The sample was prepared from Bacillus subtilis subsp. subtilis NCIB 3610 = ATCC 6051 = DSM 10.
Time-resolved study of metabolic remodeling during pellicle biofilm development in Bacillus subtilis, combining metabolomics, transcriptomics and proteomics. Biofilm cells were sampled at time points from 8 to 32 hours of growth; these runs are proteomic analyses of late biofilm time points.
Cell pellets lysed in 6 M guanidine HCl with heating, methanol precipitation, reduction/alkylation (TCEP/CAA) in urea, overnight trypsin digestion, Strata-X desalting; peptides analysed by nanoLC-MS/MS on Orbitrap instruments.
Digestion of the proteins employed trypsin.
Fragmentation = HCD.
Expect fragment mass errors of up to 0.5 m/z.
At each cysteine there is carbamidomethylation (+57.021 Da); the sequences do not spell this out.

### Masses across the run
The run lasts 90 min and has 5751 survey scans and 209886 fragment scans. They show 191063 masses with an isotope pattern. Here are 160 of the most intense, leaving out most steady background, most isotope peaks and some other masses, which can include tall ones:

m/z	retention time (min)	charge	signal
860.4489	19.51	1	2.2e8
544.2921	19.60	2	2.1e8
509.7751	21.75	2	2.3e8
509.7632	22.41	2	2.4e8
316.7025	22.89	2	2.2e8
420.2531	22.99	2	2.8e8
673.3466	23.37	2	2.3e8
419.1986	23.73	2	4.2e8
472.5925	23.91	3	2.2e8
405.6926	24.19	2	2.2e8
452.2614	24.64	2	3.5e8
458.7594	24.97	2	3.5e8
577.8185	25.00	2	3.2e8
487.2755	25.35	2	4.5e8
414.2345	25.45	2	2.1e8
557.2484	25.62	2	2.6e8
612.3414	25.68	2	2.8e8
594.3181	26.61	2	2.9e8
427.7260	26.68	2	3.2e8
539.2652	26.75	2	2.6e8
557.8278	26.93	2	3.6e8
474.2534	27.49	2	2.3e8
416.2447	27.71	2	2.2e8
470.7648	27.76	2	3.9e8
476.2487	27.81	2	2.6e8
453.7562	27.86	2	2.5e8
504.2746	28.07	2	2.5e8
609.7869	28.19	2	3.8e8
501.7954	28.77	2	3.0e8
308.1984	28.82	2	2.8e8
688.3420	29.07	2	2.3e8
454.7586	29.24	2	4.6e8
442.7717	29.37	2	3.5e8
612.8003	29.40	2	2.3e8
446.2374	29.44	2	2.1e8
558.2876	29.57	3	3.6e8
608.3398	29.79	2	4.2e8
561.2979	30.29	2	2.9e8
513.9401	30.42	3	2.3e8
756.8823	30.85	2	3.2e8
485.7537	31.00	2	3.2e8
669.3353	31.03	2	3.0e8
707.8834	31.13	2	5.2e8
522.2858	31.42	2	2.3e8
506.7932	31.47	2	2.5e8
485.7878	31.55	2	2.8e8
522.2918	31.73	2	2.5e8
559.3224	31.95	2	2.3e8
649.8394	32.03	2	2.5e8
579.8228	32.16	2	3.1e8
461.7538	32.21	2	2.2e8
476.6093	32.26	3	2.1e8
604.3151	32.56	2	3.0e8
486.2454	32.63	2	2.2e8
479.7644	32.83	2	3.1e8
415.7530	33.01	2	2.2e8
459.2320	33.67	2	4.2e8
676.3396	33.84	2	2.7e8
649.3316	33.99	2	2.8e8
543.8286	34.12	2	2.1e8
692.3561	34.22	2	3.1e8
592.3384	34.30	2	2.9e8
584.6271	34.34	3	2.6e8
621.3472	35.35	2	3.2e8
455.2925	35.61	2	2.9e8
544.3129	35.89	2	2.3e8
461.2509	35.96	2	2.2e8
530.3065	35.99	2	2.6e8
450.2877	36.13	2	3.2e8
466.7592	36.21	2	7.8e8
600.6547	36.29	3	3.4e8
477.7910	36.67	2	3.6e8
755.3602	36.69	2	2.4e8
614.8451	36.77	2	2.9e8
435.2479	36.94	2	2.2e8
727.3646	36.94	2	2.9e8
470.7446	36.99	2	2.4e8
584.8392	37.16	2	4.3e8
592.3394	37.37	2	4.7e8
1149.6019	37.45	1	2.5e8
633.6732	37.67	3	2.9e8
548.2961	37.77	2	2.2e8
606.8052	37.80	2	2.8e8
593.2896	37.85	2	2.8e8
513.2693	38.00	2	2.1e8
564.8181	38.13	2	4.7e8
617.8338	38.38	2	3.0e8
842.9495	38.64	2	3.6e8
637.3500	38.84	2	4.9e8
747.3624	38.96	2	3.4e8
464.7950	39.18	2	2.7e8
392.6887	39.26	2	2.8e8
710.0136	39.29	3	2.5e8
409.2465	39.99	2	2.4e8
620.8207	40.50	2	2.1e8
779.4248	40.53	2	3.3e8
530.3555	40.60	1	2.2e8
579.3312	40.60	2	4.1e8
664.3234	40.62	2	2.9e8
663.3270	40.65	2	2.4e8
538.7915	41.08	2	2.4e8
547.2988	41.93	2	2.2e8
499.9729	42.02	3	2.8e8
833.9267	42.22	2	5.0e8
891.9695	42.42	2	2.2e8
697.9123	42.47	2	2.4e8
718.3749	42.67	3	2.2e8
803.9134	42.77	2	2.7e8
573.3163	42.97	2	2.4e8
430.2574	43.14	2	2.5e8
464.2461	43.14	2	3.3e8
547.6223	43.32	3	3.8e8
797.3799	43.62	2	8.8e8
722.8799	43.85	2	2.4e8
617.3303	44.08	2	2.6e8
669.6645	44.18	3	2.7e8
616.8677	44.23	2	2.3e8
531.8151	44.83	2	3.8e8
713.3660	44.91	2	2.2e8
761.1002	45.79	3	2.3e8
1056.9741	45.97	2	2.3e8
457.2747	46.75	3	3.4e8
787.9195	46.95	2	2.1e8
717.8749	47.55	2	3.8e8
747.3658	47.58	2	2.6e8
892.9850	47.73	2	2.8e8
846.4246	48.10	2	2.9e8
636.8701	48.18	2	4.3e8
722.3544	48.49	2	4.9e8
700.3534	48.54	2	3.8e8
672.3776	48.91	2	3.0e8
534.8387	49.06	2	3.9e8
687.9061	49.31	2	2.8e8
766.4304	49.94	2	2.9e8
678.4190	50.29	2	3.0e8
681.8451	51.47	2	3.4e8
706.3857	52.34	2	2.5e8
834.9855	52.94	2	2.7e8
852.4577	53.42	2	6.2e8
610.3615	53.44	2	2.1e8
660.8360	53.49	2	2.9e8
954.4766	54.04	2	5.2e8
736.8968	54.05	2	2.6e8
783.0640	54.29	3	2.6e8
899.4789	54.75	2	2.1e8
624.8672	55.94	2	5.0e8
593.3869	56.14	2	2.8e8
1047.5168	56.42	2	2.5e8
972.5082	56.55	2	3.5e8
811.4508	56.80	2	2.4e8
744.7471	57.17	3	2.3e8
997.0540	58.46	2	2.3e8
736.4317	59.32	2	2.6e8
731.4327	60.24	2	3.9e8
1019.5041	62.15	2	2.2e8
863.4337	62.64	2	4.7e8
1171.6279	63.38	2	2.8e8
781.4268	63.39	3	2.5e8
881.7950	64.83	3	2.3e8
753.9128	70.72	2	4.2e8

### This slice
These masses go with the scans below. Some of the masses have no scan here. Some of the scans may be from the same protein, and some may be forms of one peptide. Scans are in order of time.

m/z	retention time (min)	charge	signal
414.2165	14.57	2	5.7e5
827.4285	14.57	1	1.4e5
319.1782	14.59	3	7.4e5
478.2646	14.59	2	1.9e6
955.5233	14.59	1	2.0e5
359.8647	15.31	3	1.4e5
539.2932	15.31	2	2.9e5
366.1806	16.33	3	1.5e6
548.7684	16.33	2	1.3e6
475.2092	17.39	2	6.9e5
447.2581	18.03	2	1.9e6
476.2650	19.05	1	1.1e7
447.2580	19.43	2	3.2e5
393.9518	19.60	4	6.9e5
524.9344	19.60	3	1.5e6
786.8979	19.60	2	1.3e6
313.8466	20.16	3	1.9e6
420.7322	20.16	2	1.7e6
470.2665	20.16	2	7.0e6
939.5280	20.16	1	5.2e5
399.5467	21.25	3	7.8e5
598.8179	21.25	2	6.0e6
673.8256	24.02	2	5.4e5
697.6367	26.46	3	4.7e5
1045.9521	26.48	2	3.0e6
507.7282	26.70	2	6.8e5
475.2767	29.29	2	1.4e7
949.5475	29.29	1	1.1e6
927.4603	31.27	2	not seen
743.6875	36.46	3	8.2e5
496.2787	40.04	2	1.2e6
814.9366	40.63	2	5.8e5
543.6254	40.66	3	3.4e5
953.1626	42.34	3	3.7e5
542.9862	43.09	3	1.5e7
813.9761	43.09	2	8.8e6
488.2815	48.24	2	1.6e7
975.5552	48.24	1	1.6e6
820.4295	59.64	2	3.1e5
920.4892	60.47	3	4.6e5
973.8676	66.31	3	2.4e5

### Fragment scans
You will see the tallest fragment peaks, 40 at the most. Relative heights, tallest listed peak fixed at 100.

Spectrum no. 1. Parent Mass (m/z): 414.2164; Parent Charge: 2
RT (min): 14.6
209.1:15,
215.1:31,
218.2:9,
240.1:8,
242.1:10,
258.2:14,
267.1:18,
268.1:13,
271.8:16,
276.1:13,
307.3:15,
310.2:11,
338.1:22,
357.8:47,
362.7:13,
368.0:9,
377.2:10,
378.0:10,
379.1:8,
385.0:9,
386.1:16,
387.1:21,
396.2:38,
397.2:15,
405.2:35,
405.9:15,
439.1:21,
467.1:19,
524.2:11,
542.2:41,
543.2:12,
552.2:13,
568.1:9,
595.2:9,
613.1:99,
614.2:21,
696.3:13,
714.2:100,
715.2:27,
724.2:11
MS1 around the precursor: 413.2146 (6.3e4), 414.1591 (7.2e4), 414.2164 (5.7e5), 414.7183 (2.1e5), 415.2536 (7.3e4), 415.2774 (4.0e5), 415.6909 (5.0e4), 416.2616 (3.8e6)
Possible peptides:
- LTAHEEK	0.99
Peak annotations:
714.2 → y6
613.1 → y5
357.8 → y6²⁺
542.2 → y4
215.1 → b2
715.2 → y6 13C
387.1 → y3-H2O
614.2 → y5 13C
271.8 → y4²⁺
307.3 → y5²⁺
258.2 → a3
696.3 → y6-H2O
552.2 → b5
276.1 → y2
543.2 → y4 13C
524.2 → y4-H2O or a5

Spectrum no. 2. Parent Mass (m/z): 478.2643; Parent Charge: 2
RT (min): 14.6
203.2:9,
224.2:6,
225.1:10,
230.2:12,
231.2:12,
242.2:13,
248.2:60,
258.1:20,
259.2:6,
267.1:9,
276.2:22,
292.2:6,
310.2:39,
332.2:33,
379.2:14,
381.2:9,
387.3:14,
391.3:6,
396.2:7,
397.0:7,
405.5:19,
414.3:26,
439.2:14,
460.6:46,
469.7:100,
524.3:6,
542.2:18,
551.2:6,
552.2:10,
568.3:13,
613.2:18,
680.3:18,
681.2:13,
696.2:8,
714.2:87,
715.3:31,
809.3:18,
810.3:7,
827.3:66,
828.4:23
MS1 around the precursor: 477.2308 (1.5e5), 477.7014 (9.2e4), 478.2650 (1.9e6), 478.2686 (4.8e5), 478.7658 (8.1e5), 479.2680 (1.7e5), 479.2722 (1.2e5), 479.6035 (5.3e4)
Relative to scan 1, this peptide measures about 128.10 Da heavier. Recurring here: that scan's y2, y4, y5 and y6. Moved by the same mass: that scan's b5 to 680.3 (b6 here).
Possible peptides:
- KLTAHEEK	0.99
Peak annotations:
714.2 → y6
827.3 → y7
715.3 → y6 13C
414.3 → b4 or y7²⁺
828.4 → y7 13C
276.2 → y2
258.1 → y2-H2O
613.2 → y5
680.3 → b6
809.3 → b7
542.2 → y4
242.2 → b2
225.1 → b2-NH3
696.2 → y6-H2O
396.2 → b4-H2O
524.3 → y4-H2O
551.2 → b5
224.2 → b2-H2O

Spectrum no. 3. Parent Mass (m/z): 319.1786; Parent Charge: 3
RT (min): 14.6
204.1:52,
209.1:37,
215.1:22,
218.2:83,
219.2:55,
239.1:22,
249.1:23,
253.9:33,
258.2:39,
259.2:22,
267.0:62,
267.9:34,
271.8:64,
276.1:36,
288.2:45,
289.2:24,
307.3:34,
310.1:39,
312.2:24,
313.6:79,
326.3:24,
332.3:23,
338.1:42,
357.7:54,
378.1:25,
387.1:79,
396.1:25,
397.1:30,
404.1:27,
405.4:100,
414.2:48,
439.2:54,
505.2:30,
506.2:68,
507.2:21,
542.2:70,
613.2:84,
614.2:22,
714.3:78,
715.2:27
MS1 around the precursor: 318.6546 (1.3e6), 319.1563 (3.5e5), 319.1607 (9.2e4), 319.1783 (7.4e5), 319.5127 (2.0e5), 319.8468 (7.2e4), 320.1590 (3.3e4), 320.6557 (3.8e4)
The same neutral mass as scan 2, at another charge and at about the same time. Recurring here: that scan's y2, y4, y5 and y6.
Possible peptides:
- KLTAHEEK	0.99
Peak annotations:
405.4 → b7²⁺
613.2 → y5
714.3 → y6
542.2 → y4
271.8 → y4²⁺
357.7 → y6²⁺
414.2 → y7²⁺ or b4
276.1 → y2
307.3 → y5²⁺
715.2 → y6 13C
396.1 → b7-H2O²⁺ or b4-H2O
239.1 → y6³⁺
614.2 → y5 13C

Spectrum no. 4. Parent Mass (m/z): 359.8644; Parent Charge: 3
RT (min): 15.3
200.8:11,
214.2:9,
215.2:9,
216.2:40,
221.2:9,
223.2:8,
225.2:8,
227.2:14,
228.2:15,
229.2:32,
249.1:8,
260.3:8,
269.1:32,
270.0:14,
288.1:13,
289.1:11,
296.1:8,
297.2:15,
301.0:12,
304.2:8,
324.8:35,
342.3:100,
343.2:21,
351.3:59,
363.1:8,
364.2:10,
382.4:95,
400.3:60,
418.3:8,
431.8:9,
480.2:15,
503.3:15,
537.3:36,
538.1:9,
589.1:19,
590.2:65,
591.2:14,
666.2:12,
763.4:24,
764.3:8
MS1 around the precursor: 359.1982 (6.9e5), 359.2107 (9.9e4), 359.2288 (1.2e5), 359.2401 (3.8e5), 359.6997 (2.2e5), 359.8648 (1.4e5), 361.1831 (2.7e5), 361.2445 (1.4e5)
Possible peptides:
- TNVPEHPKR	0.99
Peak annotations:
382.4 → y6²⁺
400.3 → y3
216.2 → b2
537.3 → y4
269.1 → y4²⁺
763.4 → y6
297.2 → b3-H2O
666.2 → y5
200.8 → y3²⁺
431.8 → y7²⁺
538.1 → y4 13C
764.3 → y6 13C
260.3 → y4-H2O²⁺

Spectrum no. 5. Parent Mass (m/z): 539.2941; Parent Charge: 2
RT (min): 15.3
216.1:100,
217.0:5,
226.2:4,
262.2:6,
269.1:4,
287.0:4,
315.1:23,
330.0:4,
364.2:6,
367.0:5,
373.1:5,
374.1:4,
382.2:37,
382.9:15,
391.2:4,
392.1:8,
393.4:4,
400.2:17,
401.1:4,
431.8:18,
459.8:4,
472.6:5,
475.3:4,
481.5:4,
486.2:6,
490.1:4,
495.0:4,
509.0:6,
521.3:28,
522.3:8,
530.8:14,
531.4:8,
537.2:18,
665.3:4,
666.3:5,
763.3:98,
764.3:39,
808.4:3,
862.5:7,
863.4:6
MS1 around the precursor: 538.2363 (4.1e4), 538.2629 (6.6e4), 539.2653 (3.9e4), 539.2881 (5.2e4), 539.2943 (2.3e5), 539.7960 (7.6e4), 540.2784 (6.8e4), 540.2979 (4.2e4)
Same neutral mass as scan 4, at another charge and at about the same time. Recurring here: scan 4's b2, y3, y4, y4²⁺, y5, y6 and y7²⁺.
Possible peptides:
- TNVPEHPKR	0.99
Peak annotations:
216.1 → b2
763.3 → y6
764.3 → y6 13C
382.2 → y3-H2O or y6²⁺
315.1 → b3
537.2 → y4
431.8 → y7²⁺
400.2 → y3
862.5 → y7
666.3 → y5
287.0 → a3
269.1 → y4²⁺
401.1 → y3 13C

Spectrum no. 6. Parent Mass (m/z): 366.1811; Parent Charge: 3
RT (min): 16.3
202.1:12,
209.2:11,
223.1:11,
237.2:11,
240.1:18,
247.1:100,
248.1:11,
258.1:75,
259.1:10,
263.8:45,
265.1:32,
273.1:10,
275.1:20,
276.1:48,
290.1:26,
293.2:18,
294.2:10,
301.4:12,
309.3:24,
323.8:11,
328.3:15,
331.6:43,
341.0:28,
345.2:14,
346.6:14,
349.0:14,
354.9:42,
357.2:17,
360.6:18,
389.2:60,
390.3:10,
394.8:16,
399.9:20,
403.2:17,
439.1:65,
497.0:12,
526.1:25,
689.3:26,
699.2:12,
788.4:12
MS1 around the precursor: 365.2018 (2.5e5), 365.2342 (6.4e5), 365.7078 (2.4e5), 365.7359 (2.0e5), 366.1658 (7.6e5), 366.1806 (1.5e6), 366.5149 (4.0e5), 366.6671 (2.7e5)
Possible peptides:
- NGHVYHVDR	0.99
Peak annotations:
389.2 → y3
263.8 → y4²⁺
354.9 → b6²⁺
689.3 → y5
290.1 → y2
526.1 → y4
309.3 → b3 or y7³⁺
394.8 → y6²⁺
345.2 → y5²⁺
788.4 → y6
273.1 → y2-NH3
390.3 → y3 13C

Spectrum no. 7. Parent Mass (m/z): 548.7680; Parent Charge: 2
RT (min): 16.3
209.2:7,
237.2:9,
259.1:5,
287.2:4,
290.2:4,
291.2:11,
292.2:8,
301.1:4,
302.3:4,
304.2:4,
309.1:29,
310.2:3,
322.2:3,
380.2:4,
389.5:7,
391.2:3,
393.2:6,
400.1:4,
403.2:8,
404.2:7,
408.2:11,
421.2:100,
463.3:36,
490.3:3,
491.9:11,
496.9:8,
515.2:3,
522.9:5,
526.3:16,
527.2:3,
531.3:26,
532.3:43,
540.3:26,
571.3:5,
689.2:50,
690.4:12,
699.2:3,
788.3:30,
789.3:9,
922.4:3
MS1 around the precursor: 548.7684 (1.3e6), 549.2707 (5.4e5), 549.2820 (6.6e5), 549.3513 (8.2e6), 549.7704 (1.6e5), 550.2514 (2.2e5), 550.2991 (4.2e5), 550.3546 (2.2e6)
Same neutral mass as scan 6, in a different charge state and at about the same time. Recurring here: that scan's y2, y4, y5 and y6.
Possible peptides:
- NGHVYHVDR	0.99
Peak annotations:
689.2 → y5
463.3 → y7²⁺
788.3 → y6
309.1 → b3
526.3 → y4
690.4 → y5 13C
408.2 → b4
491.9 → y8²⁺
291.2 → b3-H2O
571.3 → b5
380.2 → a4
290.2 → y2
527.2 → y4 13C
391.2 → b4-NH3
922.4 → b8

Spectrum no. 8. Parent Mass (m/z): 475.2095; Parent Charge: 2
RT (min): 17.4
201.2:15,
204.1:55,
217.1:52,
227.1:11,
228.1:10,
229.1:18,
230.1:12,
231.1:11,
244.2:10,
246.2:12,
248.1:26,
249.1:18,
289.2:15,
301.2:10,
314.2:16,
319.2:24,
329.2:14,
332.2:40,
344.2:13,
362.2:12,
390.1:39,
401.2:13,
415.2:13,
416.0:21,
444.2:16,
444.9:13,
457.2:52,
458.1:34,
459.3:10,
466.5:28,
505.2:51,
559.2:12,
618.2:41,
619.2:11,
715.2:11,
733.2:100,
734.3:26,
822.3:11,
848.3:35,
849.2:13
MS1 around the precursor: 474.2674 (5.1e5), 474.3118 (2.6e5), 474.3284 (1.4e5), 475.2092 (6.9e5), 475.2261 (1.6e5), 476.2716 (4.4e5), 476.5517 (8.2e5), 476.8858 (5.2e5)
Possible peptides:
- TDDLDADGK	0.99
Peak annotations:
733.2 → y7
204.1 → y2
217.1 → b2
505.2 → y5
618.2 → y6
332.2 → b3
390.1 → y4
848.3 → y8
734.3 → y7 13C
319.2 → y3
849.2 → y8 13C
619.2 → y6 13C

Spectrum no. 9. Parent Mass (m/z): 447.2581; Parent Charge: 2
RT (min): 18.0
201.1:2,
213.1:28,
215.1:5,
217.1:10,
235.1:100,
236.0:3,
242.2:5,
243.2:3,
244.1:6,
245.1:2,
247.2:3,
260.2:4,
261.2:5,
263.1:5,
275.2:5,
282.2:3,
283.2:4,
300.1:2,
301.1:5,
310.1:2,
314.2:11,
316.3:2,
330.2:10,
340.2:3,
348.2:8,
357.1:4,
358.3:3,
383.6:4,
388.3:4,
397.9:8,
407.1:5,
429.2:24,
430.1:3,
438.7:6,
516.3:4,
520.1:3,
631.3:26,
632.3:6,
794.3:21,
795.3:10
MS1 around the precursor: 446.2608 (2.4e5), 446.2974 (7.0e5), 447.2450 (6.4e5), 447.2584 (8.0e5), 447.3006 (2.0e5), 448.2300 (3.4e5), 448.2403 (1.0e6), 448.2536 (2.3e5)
Possible peptides:
- VYDQLKK	0.98
Peak annotations:
235.1 → a2
631.3 → y5
794.3 → y6
795.3 → y6 13C
397.9 → y6²⁺
632.3 → y5 13C
275.2 → y2
263.1 → b2
516.3 → y4
388.3 → y3
316.3 → y5²⁺

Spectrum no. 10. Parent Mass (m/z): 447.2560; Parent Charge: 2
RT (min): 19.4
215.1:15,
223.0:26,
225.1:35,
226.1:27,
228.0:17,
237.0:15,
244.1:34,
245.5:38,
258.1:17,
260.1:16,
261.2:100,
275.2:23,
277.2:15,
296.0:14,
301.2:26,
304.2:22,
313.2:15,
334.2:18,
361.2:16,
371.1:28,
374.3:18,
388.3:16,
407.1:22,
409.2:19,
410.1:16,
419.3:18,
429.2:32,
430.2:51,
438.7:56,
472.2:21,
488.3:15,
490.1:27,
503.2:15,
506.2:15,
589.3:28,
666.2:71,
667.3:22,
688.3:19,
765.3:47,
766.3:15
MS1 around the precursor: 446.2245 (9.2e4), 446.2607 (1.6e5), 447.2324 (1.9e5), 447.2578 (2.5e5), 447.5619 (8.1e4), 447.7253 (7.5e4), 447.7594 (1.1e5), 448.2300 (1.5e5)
Possible peptides:
- KVYDQLK	0.85
- something unlisted	0.15
Peak annotations:
666.2 → y5
438.7 → parent-H2O²⁺
765.3 → y6
371.1 → y3-NH3
667.3 → y5 13C
228.0 → b2
260.1 → y2
388.3 → y3
503.2 → y4
506.2 → b4
766.3 → y6 13C
488.3 → b4-H2O

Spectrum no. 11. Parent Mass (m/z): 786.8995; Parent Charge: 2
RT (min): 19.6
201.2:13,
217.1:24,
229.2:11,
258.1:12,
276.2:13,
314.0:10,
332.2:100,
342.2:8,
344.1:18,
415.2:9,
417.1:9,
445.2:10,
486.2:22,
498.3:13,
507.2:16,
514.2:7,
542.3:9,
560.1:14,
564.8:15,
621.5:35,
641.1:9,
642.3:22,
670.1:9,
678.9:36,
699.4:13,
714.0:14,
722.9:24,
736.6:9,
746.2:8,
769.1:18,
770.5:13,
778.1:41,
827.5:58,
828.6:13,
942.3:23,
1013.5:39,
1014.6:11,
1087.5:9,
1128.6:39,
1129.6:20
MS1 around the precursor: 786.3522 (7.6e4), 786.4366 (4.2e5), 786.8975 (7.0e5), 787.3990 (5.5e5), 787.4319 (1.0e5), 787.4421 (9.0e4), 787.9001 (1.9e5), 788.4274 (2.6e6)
Relative to scan 8, the neutral mass is about 623.38 Da heavier. The peaks in common include that scan's b2 and b3. Shifted by that mass: scan 8's y2 to 827.5 (y7 here), y3 to 942.3 (y8 here), y4 to 1013.5 (y9 here), y5 to 1128.6 (y10 here).
Possible peptides:
- TDDLDADGKRPIEK	0.99
Peak annotations:
332.2 → b3
827.5 → y7
778.1 → parent-H2O²⁺
1128.6 → y10
1013.5 → y9
678.9 → y12²⁺
621.5 → y11²⁺
217.1 → b2
942.3 → y8
486.2 → y4
642.3 → y5
1129.6 → y10 13C
507.2 → y9²⁺
564.8 → y10²⁺
714.0 → b13²⁺
560.1 → b5
770.5 → y6
828.6 → y7 13C
276.2 → y2
258.1 → y2-H2O
1014.6 → y9 13C
445.2 → b4
314.0 → b3-H2O
1087.5 → b10
542.3 → b5-H2O
417.1 → a4
736.6 → y13²⁺
746.2 → b7

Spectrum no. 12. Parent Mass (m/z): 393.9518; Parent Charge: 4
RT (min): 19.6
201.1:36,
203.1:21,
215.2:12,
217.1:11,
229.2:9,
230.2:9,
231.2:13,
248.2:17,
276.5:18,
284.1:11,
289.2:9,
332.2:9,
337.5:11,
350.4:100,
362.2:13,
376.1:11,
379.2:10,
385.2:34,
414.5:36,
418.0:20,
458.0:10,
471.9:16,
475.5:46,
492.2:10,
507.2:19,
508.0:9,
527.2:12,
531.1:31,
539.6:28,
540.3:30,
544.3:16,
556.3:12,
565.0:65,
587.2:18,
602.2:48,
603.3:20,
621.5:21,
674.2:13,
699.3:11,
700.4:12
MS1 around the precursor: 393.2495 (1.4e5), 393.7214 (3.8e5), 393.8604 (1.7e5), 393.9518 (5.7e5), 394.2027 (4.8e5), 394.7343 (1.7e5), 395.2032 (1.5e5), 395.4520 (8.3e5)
The same neutral mass as scan 11, at another charge and at about the same time. Recurring here: that scan's b2, b3, y9²⁺, y10²⁺ and y11²⁺.
Possible peptides:
- TDDLDADGKRPIEK	0.99
Peak annotations:
565.0 → y10²⁺
414.5 → y7²⁺
621.5 → y11²⁺
507.2 → y9²⁺
471.9 → y8²⁺
544.3 → b10²⁺
217.1 → b2
332.2 → b3

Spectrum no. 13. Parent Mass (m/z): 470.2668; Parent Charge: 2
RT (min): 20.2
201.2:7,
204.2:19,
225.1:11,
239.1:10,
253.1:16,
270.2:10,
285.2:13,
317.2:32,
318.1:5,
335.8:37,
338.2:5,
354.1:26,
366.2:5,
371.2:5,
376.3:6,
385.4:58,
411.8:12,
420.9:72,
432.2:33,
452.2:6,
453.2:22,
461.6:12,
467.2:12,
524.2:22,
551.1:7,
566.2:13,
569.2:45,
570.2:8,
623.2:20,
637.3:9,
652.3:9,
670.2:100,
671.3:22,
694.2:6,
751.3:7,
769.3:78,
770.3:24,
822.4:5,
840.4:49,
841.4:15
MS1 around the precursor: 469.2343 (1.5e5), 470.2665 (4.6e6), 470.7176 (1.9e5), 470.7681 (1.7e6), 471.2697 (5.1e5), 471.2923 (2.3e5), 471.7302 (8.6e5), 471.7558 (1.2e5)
Possible peptides:
- VAVTHDLGK	0.99
Peak annotations:
670.2 → y6
769.3 → y7
420.9 → y8²⁺
385.4 → y7²⁺
840.4 → y8
569.2 → y5
335.8 → y6²⁺
432.2 → y4
317.2 → y3
770.3 → y7 13C
671.3 → y6 13C
623.2 → b6
204.2 → y2
841.4 → y8 13C
285.2 → y5²⁺
411.8 → y8-H2O²⁺
270.2 → b3
652.3 → y6-H2O
570.2 → y5 13C
551.1 → y5-H2O
751.3 → y7-H2O
376.3 → y7-H2O²⁺
822.4 → y8-H2O
371.2 → b4

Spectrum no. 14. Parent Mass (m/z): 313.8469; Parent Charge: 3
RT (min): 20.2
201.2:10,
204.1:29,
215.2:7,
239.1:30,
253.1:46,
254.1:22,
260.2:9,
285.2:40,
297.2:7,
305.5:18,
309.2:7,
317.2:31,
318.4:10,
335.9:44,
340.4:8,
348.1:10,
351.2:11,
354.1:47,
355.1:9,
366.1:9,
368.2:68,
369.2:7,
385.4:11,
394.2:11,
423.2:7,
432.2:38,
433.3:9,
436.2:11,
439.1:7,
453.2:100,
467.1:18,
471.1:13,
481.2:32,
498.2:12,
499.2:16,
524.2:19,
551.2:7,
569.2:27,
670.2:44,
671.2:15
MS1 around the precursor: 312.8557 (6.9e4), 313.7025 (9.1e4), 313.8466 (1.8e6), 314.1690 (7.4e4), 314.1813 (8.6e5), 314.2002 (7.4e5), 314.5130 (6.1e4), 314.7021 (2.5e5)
The same neutral mass as scan 13, at another charge and at about the same time. Recurring here: that scan's y2, y3, y4, y5, y5²⁺, y6, y6²⁺ and y7²⁺.
Possible peptides:
- VAVTHDLGK	0.99
Peak annotations:
335.9 → y6²⁺
670.2 → y6
285.2 → y5²⁺
432.2 → y4
317.2 → y3
204.1 → y2
569.2 → y5
671.2 → y6 13C
385.4 → y7²⁺
433.3 → y4 13C
551.2 → y5-H2O

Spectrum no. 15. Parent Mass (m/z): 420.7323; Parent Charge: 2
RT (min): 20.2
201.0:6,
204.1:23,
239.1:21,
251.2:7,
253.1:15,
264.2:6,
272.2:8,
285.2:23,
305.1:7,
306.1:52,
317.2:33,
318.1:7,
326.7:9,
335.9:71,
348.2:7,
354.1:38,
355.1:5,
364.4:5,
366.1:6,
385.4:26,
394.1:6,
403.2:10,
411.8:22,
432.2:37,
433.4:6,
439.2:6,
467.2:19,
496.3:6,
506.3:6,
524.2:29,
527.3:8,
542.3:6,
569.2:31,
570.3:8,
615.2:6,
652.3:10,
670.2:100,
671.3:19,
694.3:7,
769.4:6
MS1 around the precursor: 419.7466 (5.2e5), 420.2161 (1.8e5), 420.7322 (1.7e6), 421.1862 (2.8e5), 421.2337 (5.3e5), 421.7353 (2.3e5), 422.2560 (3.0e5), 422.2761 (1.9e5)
Against scan 14, the neutral mass is about 99.07 Da lighter. The two peak together, so the shorter may have broken off the longer in the ion source. Recurring here: that scan's y2, y3, y4, y5, y5²⁺, y6, y6²⁺ and y7²⁺.
Possible peptides:
- AVTHDLGK	0.99
Peak annotations:
670.2 → y6
335.9 → y6²⁺
432.2 → y4
317.2 → y3
569.2 → y5
524.2 → b5
385.4 → y7²⁺
204.1 → y2
285.2 → y5²⁺
411.8 → parent-H2O²⁺
671.3 → y6 13C
652.3 → y6-H2O
326.7 → y6-H2O²⁺
272.2 → b3
570.3 → y5 13C
694.3 → b7
506.3 → b5-H2O
769.4 → y7
433.4 → y4 13C

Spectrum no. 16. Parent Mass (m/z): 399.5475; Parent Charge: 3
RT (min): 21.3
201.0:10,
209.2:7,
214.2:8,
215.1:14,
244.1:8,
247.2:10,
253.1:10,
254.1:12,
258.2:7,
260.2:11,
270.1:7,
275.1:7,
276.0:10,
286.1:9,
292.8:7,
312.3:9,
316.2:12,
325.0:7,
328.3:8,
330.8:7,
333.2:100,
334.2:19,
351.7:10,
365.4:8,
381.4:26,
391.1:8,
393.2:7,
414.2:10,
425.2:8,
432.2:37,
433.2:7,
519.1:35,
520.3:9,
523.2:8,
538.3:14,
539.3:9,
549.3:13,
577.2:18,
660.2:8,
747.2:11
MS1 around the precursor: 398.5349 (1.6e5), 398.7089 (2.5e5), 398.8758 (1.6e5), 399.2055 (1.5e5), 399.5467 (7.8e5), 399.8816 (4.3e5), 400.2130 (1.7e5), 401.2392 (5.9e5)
Possible peptides:
- KIDGYTSVGTR	0.99
Peak annotations:
333.2 → y3
432.2 → y4
519.1 → y5
577.2 → b5
260.2 → y5²⁺
414.2 → b4
276.0 → y2
520.3 → y5 13C
214.2 → a2
660.2 → b6-H2O
330.8 → b6-H2O²⁺
258.2 → y2-H2O
433.2 → y4 13C

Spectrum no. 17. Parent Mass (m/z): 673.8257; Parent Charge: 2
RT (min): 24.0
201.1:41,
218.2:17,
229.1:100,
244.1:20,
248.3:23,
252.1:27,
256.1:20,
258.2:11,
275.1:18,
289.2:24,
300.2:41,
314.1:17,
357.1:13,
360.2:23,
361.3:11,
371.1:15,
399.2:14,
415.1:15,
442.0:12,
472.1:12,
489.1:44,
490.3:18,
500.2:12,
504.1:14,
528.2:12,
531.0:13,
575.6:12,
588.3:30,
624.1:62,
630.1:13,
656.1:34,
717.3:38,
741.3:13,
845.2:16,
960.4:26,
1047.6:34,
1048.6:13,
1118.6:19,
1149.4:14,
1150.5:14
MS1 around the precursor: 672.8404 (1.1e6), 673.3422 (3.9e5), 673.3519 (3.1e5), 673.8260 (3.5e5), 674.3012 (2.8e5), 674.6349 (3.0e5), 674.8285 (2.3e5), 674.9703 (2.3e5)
Possible peptides:
- LDASDQEVEAAAK	0.99
Peak annotations:
229.1 → b2
489.1 → y5
300.2 → b3
201.1 → a2
717.3 → y7
1047.6 → y10
588.3 → y6
960.4 → y9
289.2 → y3
360.2 → y4
1118.6 → y11
490.3 → y5 13C
218.2 → y2
845.2 → y8
630.1 → b6
741.3 → b7-H2O
1048.6 → y10 13C

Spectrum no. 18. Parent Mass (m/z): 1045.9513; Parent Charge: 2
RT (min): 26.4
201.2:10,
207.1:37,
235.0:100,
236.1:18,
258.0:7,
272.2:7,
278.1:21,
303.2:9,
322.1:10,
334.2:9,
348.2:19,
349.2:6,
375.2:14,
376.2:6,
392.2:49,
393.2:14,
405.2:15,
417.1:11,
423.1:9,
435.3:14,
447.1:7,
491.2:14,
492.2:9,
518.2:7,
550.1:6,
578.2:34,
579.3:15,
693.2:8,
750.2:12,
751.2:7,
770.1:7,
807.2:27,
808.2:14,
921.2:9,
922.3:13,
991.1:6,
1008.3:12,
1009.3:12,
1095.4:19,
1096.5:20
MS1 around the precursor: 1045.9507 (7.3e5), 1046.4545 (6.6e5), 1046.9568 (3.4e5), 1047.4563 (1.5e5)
Possible peptides:
- YAISTSGNSDSSNGGDSVNMK	0.99
Peak annotations:
235.0 → b2
392.2 → y3
207.1 → a2
578.2 → y5
807.2 → y8
278.1 → y2
1095.4 → y11
348.2 → b3
579.3 → y5 13C
491.2 → y4
393.2 → y3 13C
435.3 → b4
808.2 → y8 13C
375.2 → y3-NH3
1008.3 → y10
750.2 → y7
417.1 → b4-H2O
921.2 → y9
693.2 → y6
518.2 → b5-H2O
751.2 → y7 13C

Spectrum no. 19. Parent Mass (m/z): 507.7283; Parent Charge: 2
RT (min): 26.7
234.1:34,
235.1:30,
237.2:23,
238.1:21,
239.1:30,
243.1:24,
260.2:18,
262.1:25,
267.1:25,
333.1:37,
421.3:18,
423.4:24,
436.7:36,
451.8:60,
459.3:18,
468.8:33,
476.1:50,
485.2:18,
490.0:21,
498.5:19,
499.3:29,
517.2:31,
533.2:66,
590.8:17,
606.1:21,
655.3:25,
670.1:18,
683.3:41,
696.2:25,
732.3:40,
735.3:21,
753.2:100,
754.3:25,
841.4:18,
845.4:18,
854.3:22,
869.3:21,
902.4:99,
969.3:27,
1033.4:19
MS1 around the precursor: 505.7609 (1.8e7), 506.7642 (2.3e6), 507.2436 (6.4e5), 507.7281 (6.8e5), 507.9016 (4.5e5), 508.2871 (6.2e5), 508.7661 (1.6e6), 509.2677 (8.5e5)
Possible peptides:
- CTGYGGIMR	0.80
- something unlisted	0.20
Peak annotations:
753.2 → y7
533.2 → y5
476.1 → y4
234.1 → a2
267.1 → y5²⁺
696.2 → y6
754.3 → y7 13C
262.1 → b2
854.3 → y8
498.5 → parent-H2O²⁺

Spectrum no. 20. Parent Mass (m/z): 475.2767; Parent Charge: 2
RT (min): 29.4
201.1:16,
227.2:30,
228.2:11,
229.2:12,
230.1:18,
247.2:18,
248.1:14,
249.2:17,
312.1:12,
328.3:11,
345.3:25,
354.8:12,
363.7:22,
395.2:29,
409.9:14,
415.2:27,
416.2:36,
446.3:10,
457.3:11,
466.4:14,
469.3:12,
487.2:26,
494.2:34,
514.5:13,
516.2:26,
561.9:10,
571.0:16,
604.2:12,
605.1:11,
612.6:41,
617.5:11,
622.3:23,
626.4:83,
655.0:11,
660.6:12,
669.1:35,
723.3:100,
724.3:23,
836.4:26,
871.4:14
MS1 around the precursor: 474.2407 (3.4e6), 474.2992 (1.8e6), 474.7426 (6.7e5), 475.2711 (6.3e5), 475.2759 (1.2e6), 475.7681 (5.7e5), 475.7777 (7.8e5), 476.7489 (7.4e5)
Possible peptides:
- LLTQVGYR	0.99
Peak annotations:
723.3 → y6
612.6 → b6
494.2 → y4
227.2 → b2
395.2 → y3
836.4 → y7
724.3 → y6 13C
622.3 → y5
466.4 → parent-H2O²⁺
328.3 → b3

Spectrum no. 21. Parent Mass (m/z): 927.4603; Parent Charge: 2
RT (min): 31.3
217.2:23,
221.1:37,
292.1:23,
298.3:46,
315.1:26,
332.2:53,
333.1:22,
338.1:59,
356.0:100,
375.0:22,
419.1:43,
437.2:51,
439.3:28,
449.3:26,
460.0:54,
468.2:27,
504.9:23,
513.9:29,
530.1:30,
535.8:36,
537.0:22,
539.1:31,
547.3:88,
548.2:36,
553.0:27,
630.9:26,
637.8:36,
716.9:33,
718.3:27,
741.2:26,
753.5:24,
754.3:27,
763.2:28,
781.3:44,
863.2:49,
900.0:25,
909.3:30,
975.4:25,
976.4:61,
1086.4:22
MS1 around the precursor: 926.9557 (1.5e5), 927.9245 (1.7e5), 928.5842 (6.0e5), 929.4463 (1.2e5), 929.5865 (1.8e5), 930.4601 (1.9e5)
Possible peptides:
- GYDTVLTQNGSGISQGQK picked at isotope +1	0.90
Peak annotations:
547.3 → y5
332.2 → y3
437.2 → b4
419.1 → b4-H2O
221.1 → b2
548.2 → y5 13C
315.1 → y3-NH3
975.4 → y10

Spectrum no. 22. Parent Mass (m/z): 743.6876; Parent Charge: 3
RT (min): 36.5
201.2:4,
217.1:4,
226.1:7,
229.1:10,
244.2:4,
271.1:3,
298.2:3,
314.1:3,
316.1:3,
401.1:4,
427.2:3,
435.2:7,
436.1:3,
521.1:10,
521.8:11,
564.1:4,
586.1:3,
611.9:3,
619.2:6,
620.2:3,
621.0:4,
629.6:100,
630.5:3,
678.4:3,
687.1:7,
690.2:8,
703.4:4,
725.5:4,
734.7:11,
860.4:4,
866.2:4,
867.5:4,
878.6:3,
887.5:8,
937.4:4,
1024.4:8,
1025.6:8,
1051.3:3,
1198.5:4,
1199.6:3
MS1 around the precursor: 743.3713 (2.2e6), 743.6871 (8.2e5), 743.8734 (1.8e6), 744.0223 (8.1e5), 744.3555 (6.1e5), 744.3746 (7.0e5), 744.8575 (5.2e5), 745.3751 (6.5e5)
Possible peptides:
- ETPQPSDKDIEEGLAGNLCR	0.90
Peak annotations:
887.5 → y16²⁺
690.2 → y6
619.2 → y5
621.0 → b11²⁺
860.4 → y8
620.2 → y5 13C
611.9 → b11-H2O²⁺

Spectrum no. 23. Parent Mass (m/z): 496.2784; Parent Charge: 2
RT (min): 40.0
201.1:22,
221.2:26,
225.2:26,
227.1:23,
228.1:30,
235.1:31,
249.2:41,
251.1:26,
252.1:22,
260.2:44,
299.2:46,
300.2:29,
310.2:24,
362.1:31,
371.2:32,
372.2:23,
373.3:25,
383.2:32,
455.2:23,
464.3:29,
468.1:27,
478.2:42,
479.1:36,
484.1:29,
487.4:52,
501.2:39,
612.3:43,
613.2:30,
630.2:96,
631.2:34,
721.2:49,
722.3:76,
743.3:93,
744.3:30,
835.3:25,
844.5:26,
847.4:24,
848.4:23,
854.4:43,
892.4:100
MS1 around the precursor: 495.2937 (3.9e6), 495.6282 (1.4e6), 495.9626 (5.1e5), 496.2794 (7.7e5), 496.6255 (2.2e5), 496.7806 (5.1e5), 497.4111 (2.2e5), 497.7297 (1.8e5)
Possible peptides:
- M(ox)TLEQLLK	0.99
Peak annotations:
630.2 → y5
743.3 → y6
487.4 → parent-H2O²⁺
260.2 → y2
249.2 → b2
501.2 → y4
631.2 → y5 13C
362.1 → b3
744.3 → y6 13C
484.1 → y4-NH3
221.2 → a2
844.5 → y7
251.1 → y4²⁺
373.3 → y3

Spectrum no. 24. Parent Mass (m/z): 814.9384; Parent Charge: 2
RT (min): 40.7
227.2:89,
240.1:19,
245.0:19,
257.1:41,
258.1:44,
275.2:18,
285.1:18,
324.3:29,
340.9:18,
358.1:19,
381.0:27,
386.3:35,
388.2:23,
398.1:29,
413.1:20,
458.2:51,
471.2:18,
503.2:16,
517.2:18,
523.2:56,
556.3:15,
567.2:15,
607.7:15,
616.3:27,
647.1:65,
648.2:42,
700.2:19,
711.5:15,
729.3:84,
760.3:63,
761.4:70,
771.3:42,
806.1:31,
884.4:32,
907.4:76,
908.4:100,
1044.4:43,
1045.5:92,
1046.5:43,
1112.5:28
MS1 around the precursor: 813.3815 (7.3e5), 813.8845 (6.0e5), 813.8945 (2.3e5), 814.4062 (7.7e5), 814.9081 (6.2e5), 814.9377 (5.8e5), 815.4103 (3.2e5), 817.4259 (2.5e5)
Possible peptides:
- RSVDGANAILDELQK	0.98
Peak annotations:
227.2 → b2-NH3
458.2 → b4
771.3 → b8
257.1 → y2-H2O
386.3 → b8²⁺
884.4 → b9
806.1 → parent-H2O²⁺
1112.5 → b11
388.2 → y3
700.2 → b7
275.2 → y2
517.2 → y4

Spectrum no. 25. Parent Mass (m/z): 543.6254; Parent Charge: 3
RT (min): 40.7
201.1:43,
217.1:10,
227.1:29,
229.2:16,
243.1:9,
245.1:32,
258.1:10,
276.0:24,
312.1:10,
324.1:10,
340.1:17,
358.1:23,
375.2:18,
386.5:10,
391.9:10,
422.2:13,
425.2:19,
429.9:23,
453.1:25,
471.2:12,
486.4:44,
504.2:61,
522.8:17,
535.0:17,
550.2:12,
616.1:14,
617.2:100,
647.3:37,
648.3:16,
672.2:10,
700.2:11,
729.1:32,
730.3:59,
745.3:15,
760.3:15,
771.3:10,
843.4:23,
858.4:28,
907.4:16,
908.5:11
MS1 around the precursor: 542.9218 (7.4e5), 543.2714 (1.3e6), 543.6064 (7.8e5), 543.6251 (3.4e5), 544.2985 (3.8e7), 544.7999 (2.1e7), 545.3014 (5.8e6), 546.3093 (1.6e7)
The same neutral mass as scan 24, at another charge and at about the same time. Recurring here: scan 24's b7, b8 and b8²⁺.
Possible peptides:
- RSVDGANAILDELQK	0.90
Peak annotations:
227.1 → b2-NH3
858.4 → y7
429.9 → y7²⁺
522.8 → y9²⁺
745.3 → y6
700.2 → b7
258.1 → b5²⁺ or y2-NH3
771.3 → b8
386.5 → b8²⁺

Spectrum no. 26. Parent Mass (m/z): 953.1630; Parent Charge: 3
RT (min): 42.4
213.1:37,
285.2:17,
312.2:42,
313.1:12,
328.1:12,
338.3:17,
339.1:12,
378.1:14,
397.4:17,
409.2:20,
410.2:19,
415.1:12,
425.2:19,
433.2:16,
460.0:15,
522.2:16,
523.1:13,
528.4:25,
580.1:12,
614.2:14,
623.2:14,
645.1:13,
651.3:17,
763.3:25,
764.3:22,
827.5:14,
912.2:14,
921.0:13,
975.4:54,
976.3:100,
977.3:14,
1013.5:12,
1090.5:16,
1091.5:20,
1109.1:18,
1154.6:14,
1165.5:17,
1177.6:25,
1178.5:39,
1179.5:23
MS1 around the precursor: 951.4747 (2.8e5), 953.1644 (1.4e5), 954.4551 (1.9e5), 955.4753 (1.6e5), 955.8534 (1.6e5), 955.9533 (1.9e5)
Possible peptides:
- TDPDVIILMTGKTDDLDADGKRPIEK picked at isotope +1	0.60
- something unlisted	0.40
Peak annotations:
528.4 → b5
1109.1 → y20²⁺
1165.5 → y21²⁺
623.2 → b6-H2O
827.5 → y7
921.0 → y17-H2O²⁺
1013.5 → y9

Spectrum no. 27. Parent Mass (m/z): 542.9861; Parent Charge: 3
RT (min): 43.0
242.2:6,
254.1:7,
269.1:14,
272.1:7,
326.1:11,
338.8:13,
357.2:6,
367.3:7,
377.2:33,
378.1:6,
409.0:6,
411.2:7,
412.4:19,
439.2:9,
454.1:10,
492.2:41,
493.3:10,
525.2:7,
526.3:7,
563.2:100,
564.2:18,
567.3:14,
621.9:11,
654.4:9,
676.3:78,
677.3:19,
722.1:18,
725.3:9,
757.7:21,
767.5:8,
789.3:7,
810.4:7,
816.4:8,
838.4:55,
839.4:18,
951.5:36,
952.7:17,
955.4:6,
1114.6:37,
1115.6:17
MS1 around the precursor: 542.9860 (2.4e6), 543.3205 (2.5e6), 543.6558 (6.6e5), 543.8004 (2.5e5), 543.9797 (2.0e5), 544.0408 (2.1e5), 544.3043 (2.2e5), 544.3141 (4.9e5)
Possible peptides:
- IASLKPDLIIADTTR	0.99
Peak annotations:
563.2 → y5
676.3 → y6
838.4 → b8
492.2 → y4
1114.6 → y10
951.5 → b9
377.2 → y3
757.7 → y14²⁺
677.3 → y6 13C
564.2 → y5 13C
722.1 → y13²⁺
839.4 → b8 13C
952.7 → b9 13C
1115.6 → y10 13C
338.8 → y6²⁺
621.9 → y11²⁺
493.3 → y4 13C
725.3 → b7
272.1 → b3
254.1 → b3-H2O
789.3 → y7
367.3 → b4-H2O
378.1 → y3 13C
357.2 → a4

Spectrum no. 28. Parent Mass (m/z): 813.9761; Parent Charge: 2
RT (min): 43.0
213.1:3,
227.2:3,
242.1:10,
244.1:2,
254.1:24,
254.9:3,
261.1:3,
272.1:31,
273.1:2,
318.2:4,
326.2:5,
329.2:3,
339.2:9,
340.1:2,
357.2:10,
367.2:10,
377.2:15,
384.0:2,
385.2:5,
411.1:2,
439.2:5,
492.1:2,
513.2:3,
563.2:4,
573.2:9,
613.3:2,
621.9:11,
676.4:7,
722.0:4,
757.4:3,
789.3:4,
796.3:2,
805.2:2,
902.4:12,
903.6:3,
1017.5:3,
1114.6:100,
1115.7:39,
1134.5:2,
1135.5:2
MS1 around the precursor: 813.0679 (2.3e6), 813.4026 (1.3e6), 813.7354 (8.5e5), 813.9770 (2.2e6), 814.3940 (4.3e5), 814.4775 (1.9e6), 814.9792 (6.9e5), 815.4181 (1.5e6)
The same neutral mass as scan 27, in a different charge state and at about the same time. The peaks in common include scan 27's y3, y5, y6, y7, y10, y11²⁺, y13²⁺ and y14²⁺.
Possible peptides:
- IASLKPDLIIADTTR	0.99
Peak annotations:
1114.6 → y10
1115.7 → y10 13C
272.1 → b3
254.1 → b3-H2O
377.2 → y3
902.4 → y8
621.9 → y11²⁺
367.2 → b4-H2O
357.2 → a4
676.4 → y6
385.2 → b4
722.0 → y13²⁺
563.2 → y5
789.3 → y7
1017.5 → y9
903.6 → y8 13C
513.2 → b5
757.4 → y14²⁺
244.1 → a3

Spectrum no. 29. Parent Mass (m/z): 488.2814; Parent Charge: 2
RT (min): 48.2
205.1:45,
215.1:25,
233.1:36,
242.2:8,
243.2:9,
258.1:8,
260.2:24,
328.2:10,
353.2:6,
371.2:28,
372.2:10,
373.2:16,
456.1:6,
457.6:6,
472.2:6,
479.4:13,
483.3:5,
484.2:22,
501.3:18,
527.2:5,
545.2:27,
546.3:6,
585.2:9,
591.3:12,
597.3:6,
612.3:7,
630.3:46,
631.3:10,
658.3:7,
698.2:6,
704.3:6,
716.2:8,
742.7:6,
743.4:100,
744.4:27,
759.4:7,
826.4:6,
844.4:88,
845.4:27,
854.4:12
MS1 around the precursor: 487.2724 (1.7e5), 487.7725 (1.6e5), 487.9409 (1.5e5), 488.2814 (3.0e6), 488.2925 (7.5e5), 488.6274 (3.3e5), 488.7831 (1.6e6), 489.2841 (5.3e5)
Against scan 23, the neutral mass is about 15.99 Da lighter. Recurring here: that scan's y2, y3, y4, y5, y6 and y7. Moved by the same mass: scan 23's b2 to 233.1.
Possible peptides:
- MTLEQLLK	0.99
Peak annotations:
743.4 → y6
844.4 → y7
630.3 → y5
205.1 → a2
233.1 → b2
845.4 → y7 13C
744.4 → y6 13C
215.1 → b2-H2O
260.2 → y2
484.2 → y4-NH3
501.3 → y4
373.2 → y3
479.4 → parent-H2O²⁺
328.2 → b3-H2O
631.3 → y5 13C
585.2 → b5-H2O
243.2 → y2-NH3
242.2 → y2-H2O
716.2 → b6
612.3 → y5-H2O
698.2 → b6-H2O
826.4 → y7-H2O
483.3 → y4-H2O

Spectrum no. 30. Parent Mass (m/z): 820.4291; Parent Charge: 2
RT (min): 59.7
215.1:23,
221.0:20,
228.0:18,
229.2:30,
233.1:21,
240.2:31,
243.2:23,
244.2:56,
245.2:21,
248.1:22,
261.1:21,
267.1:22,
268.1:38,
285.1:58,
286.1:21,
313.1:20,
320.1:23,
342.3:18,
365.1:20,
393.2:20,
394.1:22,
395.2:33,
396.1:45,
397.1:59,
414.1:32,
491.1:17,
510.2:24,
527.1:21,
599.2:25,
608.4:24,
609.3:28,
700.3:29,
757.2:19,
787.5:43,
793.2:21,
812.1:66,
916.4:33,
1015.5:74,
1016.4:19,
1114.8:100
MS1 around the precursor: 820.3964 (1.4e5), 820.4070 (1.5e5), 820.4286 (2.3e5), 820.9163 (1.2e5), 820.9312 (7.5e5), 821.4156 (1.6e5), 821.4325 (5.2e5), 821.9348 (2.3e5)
Possible peptides:
- TSGFWAQTISGFIPK	0.40
- something unlisted	0.60
Peak annotations:
244.2 → y2
393.2 → b4
365.1 → a4
228.0 → b3-H2O

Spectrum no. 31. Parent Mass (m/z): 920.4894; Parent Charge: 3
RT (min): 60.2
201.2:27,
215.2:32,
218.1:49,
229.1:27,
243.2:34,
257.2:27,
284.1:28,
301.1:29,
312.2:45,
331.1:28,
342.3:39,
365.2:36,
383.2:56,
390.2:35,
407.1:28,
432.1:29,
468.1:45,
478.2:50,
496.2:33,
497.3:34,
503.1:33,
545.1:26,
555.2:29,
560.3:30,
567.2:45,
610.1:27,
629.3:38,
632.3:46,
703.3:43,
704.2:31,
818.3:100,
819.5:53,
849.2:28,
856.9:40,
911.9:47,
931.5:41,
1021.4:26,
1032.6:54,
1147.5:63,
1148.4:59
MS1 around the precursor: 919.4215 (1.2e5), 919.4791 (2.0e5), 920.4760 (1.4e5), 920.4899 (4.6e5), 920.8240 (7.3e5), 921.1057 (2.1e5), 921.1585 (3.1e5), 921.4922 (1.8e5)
Possible peptides:
- IAPTIALNNLNADYQDTIDASLTIAK	0.99
Peak annotations:
818.3 → y8
1147.5 → y11
383.2 → b4
1032.6 → y10
819.5 → y8 13C
478.2 → b5-H2O
218.1 → y2
632.3 → y6
567.2 → b6
703.3 → y7
931.5 → y9
496.2 → b5
432.1 → y4
284.1 → b6²⁺
331.1 → y3
1021.4 → b10
545.1 → y5

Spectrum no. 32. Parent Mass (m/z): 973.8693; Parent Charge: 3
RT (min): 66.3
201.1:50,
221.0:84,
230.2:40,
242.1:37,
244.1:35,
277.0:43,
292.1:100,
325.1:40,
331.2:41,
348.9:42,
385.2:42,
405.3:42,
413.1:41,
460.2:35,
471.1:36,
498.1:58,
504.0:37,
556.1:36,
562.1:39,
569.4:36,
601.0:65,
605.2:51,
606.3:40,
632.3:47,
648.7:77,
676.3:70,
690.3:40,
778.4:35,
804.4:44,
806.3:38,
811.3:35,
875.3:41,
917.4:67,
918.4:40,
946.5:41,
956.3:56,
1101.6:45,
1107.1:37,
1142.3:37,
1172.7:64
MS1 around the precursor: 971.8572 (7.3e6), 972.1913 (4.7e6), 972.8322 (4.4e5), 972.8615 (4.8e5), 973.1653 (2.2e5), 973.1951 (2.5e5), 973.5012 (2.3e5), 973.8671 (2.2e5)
Possible peptides: unknown

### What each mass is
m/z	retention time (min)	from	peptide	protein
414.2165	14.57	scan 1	LTAHEEK	yhfQ
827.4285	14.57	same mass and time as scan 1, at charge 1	LTAHEEK	yhfQ
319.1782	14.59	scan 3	KLTAHEEK	yhfQ
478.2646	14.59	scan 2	KLTAHEEK	yhfQ
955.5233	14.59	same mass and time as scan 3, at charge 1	KLTAHEEK	yhfQ
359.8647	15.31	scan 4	TNVPEHPKR	yhfQ
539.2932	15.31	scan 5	TNVPEHPKR	yhfQ
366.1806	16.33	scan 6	NGHVYHVDR	yhfQ
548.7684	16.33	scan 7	NGHVYHVDR	yhfQ
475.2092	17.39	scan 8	TDDLDADGK	yhfQ
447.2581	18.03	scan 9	VYDQLKK	yhfQ
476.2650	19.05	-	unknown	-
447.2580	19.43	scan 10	KVYDQLK	yhfQ
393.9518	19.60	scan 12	TDDLDADGKRPIEK	yhfQ
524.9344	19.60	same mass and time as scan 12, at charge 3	TDDLDADGKRPIEK	yhfQ
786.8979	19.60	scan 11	TDDLDADGKRPIEK	yhfQ
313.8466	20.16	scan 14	VAVTHDLGK	yhfQ
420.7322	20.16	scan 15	AVTHDLGK	yhfQ
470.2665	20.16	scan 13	VAVTHDLGK	yhfQ
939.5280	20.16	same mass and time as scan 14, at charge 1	VAVTHDLGK	yhfQ
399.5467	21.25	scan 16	KIDGYTSVGTR	yhfQ
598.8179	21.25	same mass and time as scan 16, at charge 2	KIDGYTSVGTR	yhfQ
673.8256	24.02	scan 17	LDASDQEVEAAAK	yfiC
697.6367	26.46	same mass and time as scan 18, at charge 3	YAISTSGNSDSSNGGDSVNMK	yhfQ
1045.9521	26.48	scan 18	YAISTSGNSDSSNGGDSVNMK	yhfQ
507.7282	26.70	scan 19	CTGYGGIMR (uncertain)	pucE, if the peptide is right
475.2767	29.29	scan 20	LLTQVGYR	yhfQ
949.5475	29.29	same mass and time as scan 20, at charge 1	LLTQVGYR	yhfQ
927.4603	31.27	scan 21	GYDTVLTQNGSGISQGQK picked at isotope +1	yfiC
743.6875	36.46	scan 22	ETPQPSDKDIEEGLAGNLCR	pucE
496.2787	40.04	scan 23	M(ox)TLEQLLK	yhfQ
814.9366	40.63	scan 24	RSVDGANAILDELQK	yhfQ
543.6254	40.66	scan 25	RSVDGANAILDELQK	yhfQ
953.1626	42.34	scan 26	TDPDVIILMTGKTDDLDADGKRPIEK picked at isotope +1 (uncertain)	yhfQ, if the peptide is right
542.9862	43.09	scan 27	IASLKPDLIIADTTR	yhfQ
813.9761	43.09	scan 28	IASLKPDLIIADTTR	yhfQ
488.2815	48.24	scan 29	MTLEQLLK	yhfQ
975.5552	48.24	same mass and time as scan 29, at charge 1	MTLEQLLK	yhfQ
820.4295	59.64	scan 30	TSGFWAQTISGFIPK (only a guess)	yfiC, if the peptide is right
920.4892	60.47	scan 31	IAPTIALNNLNADYQDTIDASLTIAK	yhfQ
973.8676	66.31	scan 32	unknown	-

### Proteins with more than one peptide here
- Scans 1, 2, 3, 4, 5, 6, 7, 8, 9, 10, 11, 12, 13, 14, 15, 16, 18, 20, 23, 24, 25, 27, 28, 29 and 31: 17 peptides of Putative ABC transporter substrate-binding lipoprotein YhfQ (yhfQ, C0SP94). These scans cover residues 34-51, 90-100, 108-122, 125-158, 169-176, 213-249, 262-275, 287-295 and 302-316 of its 323 residues. Scan 26 may belong here too.
- Scans 17 and 21: 2 peptides of Uncharacterized ABC transporter ATP-binding protein YfiC (yfiC, P54719). These scans cover residues 465-477 and 491-508 of its 604 residues. Scan 30 may belong here too.